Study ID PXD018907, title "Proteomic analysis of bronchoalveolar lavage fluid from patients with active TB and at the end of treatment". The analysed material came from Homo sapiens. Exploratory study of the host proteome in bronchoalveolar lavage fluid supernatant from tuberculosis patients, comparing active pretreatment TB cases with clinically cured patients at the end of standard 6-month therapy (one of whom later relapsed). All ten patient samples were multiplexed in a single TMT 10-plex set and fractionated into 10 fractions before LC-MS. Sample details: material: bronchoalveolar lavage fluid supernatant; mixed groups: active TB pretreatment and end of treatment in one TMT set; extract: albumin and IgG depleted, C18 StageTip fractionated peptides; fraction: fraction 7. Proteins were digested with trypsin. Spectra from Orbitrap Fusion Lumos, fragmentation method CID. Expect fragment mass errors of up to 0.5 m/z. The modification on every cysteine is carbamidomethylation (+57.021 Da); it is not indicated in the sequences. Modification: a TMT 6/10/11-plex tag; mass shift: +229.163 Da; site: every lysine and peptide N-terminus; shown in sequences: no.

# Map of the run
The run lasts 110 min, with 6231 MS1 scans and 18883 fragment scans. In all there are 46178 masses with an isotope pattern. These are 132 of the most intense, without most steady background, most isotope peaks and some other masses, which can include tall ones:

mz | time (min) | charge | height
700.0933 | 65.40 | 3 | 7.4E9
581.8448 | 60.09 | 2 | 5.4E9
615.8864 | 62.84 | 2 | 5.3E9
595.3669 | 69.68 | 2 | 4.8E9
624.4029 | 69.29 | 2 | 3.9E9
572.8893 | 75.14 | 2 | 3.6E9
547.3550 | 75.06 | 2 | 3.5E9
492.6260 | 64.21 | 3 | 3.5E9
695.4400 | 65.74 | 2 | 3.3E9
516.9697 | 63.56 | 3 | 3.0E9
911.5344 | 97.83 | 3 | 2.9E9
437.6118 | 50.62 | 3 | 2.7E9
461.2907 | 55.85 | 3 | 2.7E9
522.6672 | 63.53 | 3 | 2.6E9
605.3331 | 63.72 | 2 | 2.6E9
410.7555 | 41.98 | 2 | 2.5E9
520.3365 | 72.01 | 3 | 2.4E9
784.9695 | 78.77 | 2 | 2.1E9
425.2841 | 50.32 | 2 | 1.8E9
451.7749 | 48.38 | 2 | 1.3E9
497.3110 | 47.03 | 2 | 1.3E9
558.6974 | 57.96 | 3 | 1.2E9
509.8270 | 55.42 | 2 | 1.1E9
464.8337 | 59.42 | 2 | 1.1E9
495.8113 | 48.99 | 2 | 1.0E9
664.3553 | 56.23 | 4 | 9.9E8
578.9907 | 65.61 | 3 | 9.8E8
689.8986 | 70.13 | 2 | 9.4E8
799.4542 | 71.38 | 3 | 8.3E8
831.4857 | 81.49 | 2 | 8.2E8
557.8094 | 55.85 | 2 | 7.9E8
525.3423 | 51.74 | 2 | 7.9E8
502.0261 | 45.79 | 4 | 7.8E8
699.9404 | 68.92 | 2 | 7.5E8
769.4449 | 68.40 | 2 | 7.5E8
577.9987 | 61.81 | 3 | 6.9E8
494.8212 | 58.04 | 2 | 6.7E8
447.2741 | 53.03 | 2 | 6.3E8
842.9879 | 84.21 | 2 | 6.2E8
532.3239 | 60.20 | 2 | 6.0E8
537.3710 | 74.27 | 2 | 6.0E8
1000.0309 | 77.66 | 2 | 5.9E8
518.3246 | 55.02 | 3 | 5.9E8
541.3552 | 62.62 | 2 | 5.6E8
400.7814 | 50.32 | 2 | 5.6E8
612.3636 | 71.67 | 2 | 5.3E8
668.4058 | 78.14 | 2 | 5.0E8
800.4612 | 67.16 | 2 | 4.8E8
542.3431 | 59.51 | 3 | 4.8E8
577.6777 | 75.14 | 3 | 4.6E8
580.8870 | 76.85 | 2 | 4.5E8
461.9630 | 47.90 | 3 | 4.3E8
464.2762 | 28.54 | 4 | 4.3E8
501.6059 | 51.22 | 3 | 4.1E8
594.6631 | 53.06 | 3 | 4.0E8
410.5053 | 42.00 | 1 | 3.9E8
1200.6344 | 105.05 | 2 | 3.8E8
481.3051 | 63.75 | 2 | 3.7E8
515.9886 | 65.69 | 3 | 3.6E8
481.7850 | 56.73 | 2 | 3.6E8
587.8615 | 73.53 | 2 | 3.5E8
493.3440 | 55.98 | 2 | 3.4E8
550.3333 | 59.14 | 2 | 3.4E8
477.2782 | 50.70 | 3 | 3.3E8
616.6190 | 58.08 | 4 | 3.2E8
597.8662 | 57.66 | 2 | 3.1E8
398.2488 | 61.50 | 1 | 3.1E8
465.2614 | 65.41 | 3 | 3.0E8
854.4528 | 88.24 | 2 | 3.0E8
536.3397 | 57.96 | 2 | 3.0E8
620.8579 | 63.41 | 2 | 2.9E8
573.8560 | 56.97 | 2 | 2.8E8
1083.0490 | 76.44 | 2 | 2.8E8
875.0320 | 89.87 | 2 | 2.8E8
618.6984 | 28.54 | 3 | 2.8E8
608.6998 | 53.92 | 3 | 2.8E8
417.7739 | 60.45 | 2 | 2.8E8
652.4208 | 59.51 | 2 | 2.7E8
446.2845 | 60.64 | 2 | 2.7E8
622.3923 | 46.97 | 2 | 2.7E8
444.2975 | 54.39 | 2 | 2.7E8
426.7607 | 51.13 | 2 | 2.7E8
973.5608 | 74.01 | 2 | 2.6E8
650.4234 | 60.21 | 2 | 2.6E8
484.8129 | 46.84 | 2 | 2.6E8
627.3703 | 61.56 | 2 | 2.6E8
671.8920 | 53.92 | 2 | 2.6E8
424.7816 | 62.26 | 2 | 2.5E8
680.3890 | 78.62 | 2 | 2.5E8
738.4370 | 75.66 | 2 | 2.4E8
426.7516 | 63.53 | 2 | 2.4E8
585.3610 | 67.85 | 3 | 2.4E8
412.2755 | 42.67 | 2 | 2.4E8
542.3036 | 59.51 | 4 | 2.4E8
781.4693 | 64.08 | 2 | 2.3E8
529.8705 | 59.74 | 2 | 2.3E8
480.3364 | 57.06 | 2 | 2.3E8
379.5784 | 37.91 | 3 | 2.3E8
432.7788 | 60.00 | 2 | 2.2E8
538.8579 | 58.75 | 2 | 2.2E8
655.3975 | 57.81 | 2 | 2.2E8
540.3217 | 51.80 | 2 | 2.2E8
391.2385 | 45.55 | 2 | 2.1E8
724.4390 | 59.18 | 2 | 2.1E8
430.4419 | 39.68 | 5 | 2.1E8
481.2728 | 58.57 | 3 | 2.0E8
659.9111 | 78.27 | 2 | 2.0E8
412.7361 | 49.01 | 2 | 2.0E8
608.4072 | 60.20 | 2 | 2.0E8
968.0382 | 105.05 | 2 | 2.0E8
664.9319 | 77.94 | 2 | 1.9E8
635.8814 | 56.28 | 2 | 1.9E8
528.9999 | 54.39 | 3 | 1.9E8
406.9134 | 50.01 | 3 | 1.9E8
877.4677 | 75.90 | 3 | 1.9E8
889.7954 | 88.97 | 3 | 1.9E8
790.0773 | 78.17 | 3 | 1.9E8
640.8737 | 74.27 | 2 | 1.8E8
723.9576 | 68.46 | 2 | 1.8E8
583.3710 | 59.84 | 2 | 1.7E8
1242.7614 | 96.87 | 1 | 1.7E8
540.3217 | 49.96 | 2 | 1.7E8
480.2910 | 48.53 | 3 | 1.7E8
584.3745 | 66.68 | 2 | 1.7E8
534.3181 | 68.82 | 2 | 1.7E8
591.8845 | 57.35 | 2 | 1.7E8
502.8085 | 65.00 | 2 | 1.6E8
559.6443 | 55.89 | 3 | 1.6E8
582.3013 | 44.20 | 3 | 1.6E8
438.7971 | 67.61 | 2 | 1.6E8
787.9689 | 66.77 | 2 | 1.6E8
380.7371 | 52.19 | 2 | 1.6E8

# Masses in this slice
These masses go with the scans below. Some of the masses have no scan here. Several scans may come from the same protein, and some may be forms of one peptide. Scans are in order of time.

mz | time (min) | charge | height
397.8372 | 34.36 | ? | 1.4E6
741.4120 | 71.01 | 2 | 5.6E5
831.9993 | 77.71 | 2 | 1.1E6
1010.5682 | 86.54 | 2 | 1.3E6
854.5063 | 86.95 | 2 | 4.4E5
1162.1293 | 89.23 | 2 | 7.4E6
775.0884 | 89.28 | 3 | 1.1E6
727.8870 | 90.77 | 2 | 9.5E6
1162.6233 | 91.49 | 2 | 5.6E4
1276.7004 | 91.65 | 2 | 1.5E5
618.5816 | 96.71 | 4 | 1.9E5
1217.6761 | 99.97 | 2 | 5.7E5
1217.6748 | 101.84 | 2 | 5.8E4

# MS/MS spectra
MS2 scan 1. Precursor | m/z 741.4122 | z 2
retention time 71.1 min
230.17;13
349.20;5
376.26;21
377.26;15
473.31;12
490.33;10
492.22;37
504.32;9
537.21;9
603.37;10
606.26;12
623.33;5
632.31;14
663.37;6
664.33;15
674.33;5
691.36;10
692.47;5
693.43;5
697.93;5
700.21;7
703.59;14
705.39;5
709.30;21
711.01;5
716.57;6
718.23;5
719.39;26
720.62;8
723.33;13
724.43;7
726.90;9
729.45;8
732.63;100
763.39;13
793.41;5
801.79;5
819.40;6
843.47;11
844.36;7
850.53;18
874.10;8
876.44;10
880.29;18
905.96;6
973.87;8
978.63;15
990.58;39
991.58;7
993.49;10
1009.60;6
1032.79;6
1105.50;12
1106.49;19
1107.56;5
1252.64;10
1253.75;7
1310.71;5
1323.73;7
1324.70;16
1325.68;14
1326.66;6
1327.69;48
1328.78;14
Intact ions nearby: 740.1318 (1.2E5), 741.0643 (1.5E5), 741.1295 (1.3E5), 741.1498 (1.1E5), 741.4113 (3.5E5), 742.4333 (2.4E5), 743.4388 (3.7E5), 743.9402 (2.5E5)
Top candidate: FDNLMQQK
Confidence in the match: 99%
Protein: Cathepsin D (CTSD, P07339)
Ion assignments: a1 at 349.20; y1 at 376.26; b1 at 377.26; b2 at 492.22; y2 at 504.32; b3 at 606.26; y3 at 632.31; a4 at 691.36; b4 at 719.39; parent-H2O^2 at 732.63; y4 at 763.39; b5 at 850.53; y5 at 876.44; y6 at 990.58; y6 isotope at 991.58; y7 at 1105.50; b7 at 1106.49; b7 isotope at 1107.56

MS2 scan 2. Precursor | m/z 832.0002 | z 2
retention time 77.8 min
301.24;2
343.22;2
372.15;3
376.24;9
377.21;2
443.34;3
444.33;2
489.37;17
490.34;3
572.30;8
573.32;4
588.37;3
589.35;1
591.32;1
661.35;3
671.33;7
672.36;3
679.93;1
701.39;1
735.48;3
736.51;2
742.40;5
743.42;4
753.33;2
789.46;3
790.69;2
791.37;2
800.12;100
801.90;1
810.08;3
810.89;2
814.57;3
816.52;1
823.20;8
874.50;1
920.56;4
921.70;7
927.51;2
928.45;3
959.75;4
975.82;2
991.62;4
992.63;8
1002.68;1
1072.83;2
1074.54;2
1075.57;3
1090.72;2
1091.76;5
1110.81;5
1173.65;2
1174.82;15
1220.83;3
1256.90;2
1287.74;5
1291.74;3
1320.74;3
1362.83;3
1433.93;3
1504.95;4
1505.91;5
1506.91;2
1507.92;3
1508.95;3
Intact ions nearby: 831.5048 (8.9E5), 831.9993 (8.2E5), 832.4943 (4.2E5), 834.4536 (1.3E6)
Top candidate: ITM(+15.99)LGIQGDLK
Confidence in the match: 80%
Protein: Tissue alpha-L-fucosidase (FUCA1, P04066), if the peptide is right
Ion assignments: b1 at 343.22; y1 at 376.24; y1 isotope at 377.21; y2 at 489.37; y2 isotope at 490.34; b3 at 591.32; y4 at 661.35; y5 at 789.46; parent-H2O^2 at 823.20; b6 at 874.50; b7 at 1002.68; b9 at 1174.82; b10 at 1287.74; y10 at 1320.74

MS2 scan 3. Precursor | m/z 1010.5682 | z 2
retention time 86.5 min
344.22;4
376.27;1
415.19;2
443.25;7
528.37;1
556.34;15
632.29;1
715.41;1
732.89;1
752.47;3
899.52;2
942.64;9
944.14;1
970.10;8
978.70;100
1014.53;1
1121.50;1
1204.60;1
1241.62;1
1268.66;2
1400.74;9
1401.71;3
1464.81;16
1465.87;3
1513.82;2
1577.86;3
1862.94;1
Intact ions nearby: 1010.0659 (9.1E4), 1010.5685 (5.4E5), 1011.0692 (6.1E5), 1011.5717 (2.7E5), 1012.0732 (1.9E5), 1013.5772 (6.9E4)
Top candidate: NVLPVFDNLM(+15.99)QQK
Confidence in the match: 99%
Protein: Cathepsin D (CTSD, P07339)
Ion assignments: b1 at 344.22; y1 at 376.27; a2 at 415.19; b2 at 443.25; a3 at 528.37; b3 at 556.34; y3 at 632.29; b5 at 752.47; b6 at 899.52; b7 at 1014.53; b9 at 1241.62; y8 at 1268.66; y10 at 1464.81; y10 isotope at 1465.87; y11 at 1577.86

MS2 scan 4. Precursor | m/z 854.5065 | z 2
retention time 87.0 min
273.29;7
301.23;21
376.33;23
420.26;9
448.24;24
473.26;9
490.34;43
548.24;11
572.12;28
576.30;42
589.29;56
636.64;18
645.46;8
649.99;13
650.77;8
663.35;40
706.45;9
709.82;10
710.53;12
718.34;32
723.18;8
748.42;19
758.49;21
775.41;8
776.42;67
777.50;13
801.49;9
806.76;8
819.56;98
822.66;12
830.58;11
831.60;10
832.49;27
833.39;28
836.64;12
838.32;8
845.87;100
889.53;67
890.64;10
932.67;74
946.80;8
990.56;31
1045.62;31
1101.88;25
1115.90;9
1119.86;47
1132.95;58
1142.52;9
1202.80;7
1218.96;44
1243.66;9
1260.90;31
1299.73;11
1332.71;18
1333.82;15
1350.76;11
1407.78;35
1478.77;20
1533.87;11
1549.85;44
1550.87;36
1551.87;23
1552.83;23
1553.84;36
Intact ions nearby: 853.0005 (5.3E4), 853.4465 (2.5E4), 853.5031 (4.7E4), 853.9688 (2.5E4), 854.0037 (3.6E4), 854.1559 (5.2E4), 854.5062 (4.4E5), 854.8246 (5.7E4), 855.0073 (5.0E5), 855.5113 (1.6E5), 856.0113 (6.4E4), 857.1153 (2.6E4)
Top candidate: AFQSLLTEVNK
Confidence in the match: 99%
Protein: Serpin B9 (SERPINB9, P50453)
Ion assignments: a1 at 273.29; b1 at 301.23; y1 at 376.33; a2 at 420.26; b2 at 448.24; y2-NH3 at 473.26; y2 at 490.34; a3 at 548.24; b3 at 576.30; y3 at 589.29; b4-H2O at 645.46; b4 at 663.35; y4 at 718.34; a5 at 748.42; b5-H2O at 758.49; b5 at 776.42; b5 isotope at 777.50; y5-H2O at 801.49; y5 at 819.56; parent-H2O^2 at 845.87; b6 at 889.53; b6 isotope at 890.64; y6 at 932.67; b7 at 990.56; y7 at 1045.62; y9-NH3 at 1243.66; y9 at 1260.90; b10 at 1332.71; b10 isotope at 1333.82; y10 at 1407.78

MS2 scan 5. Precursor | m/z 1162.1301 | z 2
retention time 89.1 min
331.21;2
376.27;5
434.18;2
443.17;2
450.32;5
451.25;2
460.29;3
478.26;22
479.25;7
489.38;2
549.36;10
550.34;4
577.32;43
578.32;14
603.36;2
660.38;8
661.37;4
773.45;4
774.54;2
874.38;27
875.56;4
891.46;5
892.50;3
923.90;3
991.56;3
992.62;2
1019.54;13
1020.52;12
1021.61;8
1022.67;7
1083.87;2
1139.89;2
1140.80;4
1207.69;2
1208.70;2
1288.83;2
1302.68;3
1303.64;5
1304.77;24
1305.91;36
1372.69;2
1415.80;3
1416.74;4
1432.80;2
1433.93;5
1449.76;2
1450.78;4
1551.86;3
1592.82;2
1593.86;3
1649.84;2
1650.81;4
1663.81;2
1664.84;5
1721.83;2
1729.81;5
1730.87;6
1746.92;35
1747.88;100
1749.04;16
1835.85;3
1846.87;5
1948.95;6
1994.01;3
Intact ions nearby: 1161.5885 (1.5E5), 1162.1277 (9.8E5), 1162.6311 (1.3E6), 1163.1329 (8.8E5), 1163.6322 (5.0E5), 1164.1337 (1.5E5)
Top candidate: TFVPGCQPGEFTLGNIK
Confidence in the match: 99%
Protein: Neutrophil gelatinase-associated lipocalin (LCN2, P80188)
Ion assignments: b1 at 331.21; y1 at 376.27; a2 at 450.32; b2-H2O at 460.29; b2 at 478.26; b2 isotope at 479.25; y2 at 489.38; a3 at 549.36; b3 at 577.32; b3 isotope at 578.32; y3 at 603.36; y4 at 660.38; y4 isotope at 661.37; y5 at 773.45; y5 isotope at 774.54; b6 at 891.46; b6 isotope at 892.50; a7 at 991.56; b7 at 1019.54; y7 at 1021.61; y7 isotope at 1022.67; y9 at 1207.69; b10 at 1302.68; y10 at 1304.77; y11-NH3 at 1415.80; y11 at 1432.80; b11 at 1449.76; y12 at 1592.82; y13 at 1649.84; b13 at 1663.81; y14-NH3 at 1729.81; y14-NH3 isotope at 1730.87; y14 at 1746.92

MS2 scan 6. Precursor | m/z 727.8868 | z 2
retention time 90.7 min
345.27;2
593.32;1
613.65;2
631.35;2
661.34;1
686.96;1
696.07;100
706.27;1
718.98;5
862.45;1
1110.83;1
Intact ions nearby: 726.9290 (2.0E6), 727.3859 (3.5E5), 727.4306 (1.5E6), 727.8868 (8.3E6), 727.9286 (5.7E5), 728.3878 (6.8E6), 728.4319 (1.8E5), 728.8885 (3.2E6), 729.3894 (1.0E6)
Top candidate: unknown

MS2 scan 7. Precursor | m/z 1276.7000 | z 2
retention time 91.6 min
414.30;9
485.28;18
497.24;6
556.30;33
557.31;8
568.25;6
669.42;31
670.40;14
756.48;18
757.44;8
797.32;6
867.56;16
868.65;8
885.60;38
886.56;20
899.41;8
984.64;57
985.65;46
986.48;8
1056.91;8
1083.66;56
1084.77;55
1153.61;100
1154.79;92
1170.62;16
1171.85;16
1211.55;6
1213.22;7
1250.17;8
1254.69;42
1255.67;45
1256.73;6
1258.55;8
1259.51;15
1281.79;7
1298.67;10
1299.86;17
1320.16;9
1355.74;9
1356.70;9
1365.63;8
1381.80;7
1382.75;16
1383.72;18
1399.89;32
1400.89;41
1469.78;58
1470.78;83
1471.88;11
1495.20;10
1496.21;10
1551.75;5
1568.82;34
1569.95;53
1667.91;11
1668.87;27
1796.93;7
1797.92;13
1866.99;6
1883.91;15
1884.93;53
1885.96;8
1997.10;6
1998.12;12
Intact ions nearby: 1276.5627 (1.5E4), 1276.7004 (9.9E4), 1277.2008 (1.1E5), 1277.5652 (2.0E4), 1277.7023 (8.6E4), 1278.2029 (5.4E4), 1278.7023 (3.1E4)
Top candidate: LAAAISEVVSQTPASTTQAGAPPR
Confidence in the match: 99%
Protein: Isoform 5 of Calpastatin (CAST, P20810-5) (or a close relative)
Ion assignments: b2 at 414.30; b3 at 485.28; y5 at 497.24; b4 at 556.30; b4 isotope at 557.31; y6 at 568.25; b5 at 669.42; b5 isotope at 670.40; b6 at 756.48; b6 isotope at 757.44; y8 at 797.32; b7-H2O at 867.56; b7-H2O isotope at 868.65; b7 at 885.60; b7 isotope at 886.56; b8 at 984.64; b8 isotope at 985.65; b9 at 1083.66; y12 at 1153.61; y12 isotope at 1154.79; b10 at 1170.62; y13 at 1254.69; b11-NH3 at 1281.79; b11 at 1298.67; y14-NH3 at 1365.63; b12-H2O at 1381.80; y14 at 1382.75; b12 at 1399.89; y15 at 1469.78; y16-NH3 at 1551.75; y16 at 1568.82; y17 at 1667.91; y18 at 1796.93; y19-NH3 at 1866.99; y19 at 1883.91; y20 at 1997.10

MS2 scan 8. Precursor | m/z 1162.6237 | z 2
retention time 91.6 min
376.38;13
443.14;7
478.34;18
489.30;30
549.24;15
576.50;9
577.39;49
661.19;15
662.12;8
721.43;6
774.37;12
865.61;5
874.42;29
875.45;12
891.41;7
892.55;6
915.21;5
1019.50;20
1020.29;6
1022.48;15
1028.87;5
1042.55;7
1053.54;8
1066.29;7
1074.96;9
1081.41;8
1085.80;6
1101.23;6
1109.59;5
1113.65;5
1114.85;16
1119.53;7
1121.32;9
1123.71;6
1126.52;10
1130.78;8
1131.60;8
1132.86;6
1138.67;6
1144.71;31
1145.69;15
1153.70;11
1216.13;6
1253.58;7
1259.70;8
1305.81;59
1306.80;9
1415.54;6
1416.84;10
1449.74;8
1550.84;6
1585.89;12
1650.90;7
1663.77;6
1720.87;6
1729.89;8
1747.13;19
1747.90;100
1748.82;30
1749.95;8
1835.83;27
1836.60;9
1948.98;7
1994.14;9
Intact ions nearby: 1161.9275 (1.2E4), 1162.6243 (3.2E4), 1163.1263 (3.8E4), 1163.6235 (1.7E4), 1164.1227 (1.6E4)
Against scan 5, this peptide measures about 0.99 Da heavier. Recurring here: that scan's b2, b3, b6, b7, b11, b13, y1 and y2.
Top candidate: TFVPGCQPGEFTLGN(+0.98)IK
Confidence in the match: 99%
Protein: Neutrophil gelatinase-associated lipocalin (LCN2, P80188)
Ion assignments: y1 at 376.38; b2 at 478.34; y2 at 489.30; a3 at 549.24; y8^2 at 576.50; b3 at 577.39; y4 at 661.19; y4 isotope at 662.12; y5 at 774.37; y14-H2O^2 at 865.61; y14^2 or b6-NH3 at 874.42; b6 at 891.41; b7 at 1019.50; y7 at 1022.48; parent-H2O^2 at 1153.70; y10 at 1305.81; y10 isotope at 1306.80; y11-H2O at 1415.54; y11-NH3 at 1416.84; b11 at 1449.74; b12 at 1550.84; y13 at 1650.90; b13 at 1663.77; b14 at 1720.87; y14-H2O at 1729.89; y14 at 1747.90; y14 isotope at 1748.82; b15 at 1835.83; b16 at 1948.98; y16 at 1994.14

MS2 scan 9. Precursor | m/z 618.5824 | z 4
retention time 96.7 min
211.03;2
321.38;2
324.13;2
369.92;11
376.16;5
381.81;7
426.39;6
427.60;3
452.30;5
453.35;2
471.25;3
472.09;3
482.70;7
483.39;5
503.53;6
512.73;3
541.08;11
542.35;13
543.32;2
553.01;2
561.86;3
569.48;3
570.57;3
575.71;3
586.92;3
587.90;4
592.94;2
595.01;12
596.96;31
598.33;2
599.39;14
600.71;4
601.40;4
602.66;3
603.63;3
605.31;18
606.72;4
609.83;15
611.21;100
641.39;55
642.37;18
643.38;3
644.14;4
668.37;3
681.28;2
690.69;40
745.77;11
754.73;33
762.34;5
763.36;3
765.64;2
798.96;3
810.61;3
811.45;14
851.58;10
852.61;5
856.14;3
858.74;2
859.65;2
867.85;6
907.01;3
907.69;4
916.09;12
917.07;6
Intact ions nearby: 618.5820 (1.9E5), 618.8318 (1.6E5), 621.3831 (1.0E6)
Top candidate: AIGAVPLIQGEYMIPCEK + an aluminium ion in place of three protons (+23.958 Da) (site open)
Confidence in the match: 90%
Protein: Cathepsin D (CTSD, P07339)
Ion assignments: b6^2 at 369.92; y1 at 376.16; b3 at 471.25; b4 at 542.35; b4 isotope at 543.32; b5 at 641.39; b5 isotope at 642.37; y9^2 at 690.69; y10-H2O^2 or y10-NH3^2 at 745.77; y10^2 at 754.73; y4 at 762.34; b7 at 851.58; b7 isotope at 852.61; y13^2 at 916.09

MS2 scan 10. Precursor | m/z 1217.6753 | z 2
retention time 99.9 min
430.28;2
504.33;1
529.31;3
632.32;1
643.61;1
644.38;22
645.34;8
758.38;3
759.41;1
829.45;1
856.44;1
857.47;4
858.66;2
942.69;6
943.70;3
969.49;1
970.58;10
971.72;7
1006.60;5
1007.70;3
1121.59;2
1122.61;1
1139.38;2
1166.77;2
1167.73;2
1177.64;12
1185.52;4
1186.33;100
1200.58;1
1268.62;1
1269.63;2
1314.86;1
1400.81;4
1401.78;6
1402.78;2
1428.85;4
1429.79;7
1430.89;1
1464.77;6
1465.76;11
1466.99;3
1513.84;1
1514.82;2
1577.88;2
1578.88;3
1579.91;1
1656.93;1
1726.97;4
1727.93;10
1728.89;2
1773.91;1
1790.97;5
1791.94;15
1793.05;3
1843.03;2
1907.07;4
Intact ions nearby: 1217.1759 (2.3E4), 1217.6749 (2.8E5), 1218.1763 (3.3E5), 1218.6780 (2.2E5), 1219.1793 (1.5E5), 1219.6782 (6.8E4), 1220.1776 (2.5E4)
Relative to scan 3, the neutral mass is about 414.21 Da heavier. The peaks in common include scan 3's y10. Shifted by that mass: that scan's b1 to 758.38 (b5 here), b2 to 857.47 (b6 here), b3 to 970.58 (b7 here), b7 to 1428.85 (b11 here).
Top candidate: ISVN(+0.98)NVLPVFDNLM(+15.99)QQK
Confidence in the match: 95%
Protein: Cathepsin D (CTSD, P07339)
Ion assignments: b2 at 430.28; y2 at 504.33; b3 at 529.31; b4 at 644.38; b4 isotope at 645.34; b5 at 758.38; b5 isotope at 759.41; b6 at 857.47; b6 isotope at 858.66; a7 at 942.69; b7 at 970.58; b7 isotope at 971.72; y6 at 1006.60; y6 isotope at 1007.70; y7 at 1121.59; y7 isotope at 1122.61; a11 at 1400.81; b11 at 1428.85; y10 at 1464.77; y13 at 1790.97

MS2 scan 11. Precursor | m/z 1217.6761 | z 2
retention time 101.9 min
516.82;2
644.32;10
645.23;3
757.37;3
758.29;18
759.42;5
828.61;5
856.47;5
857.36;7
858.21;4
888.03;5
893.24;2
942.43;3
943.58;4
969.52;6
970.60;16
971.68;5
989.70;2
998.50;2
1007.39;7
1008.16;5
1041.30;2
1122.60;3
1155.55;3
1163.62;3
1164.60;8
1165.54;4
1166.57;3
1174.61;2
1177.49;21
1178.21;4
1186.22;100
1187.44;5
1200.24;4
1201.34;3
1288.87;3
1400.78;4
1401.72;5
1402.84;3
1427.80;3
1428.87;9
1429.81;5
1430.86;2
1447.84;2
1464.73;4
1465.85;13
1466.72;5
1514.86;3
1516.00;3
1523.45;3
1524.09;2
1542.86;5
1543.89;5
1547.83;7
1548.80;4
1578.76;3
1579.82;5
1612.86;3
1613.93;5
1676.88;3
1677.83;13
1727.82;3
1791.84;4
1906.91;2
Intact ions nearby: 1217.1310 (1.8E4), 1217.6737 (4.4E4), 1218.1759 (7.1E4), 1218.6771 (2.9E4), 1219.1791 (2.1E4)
Top candidate: ISVNNVLPVFDN(+0.98)LM(+15.99)QQK
Confidence in the match: 70%
Also possible: ISVNNVLPVFDNLM(+15.99)Q(+0.98)QK, probability 5%; ISVNNVLPVFDNLM(+15.99)QQ(+0.98)K, probability 5%
Protein: Cathepsin D (CTSD, P07339), if the peptide is right
Ion assignments, assuming the first: b5 at 757.37; b6 at 856.47; b7 at 969.52; y6 at 1007.39; y7 at 1122.60; b11 at 1427.80; y10 at 1465.85; y10 isotope at 1466.72; a12 at 1514.86; b12 at 1542.86; b12 isotope at 1543.89; y11 at 1578.76; y12 at 1677.83; y13 at 1791.84

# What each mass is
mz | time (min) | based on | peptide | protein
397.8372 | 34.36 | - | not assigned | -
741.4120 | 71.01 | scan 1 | FDNLMQQK | CTSD
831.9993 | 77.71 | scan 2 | ITM(+15.99)LGIQGDLK (uncertain) | FUCA1, if the peptide is right
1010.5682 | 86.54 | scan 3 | NVLPVFDNLM(+15.99)QQK | CTSD
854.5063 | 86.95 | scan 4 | AFQSLLTEVNK | SERPINB9
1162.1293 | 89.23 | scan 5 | TFVPGCQPGEFTLGNIK | LCN2
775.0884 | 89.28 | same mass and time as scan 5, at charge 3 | TFVPGCQPGEFTLGNIK | LCN2
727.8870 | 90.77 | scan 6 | not assigned | -
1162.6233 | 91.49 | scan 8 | TFVPGCQPGEFTLGN(+0.98)IK | LCN2
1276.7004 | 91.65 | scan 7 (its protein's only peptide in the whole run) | LAAAISEVVSQTPASTTQAGAPPR | CAST (or a close relative) (rests on one peptide)
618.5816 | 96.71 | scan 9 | AIGAVPLIQGEYMIPCEK with an aluminium ion in place of three protons (+23.958 Da) (unlocalised) | CTSD
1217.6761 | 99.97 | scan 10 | ISVN(+0.98)NVLPVFDNLM(+15.99)QQK | CTSD
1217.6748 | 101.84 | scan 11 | ISVNNVLPVFDN(+0.98)LM(+15.99)QQK (uncertain) | CTSD, if the peptide is right

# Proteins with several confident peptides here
- Scans 1, 3, 9 and 10: 4 peptides of Cathepsin D (CTSD, P07339). These scans cover residues 206-222 and 314-331 of its 412 residues. Scan 11 may belong here too.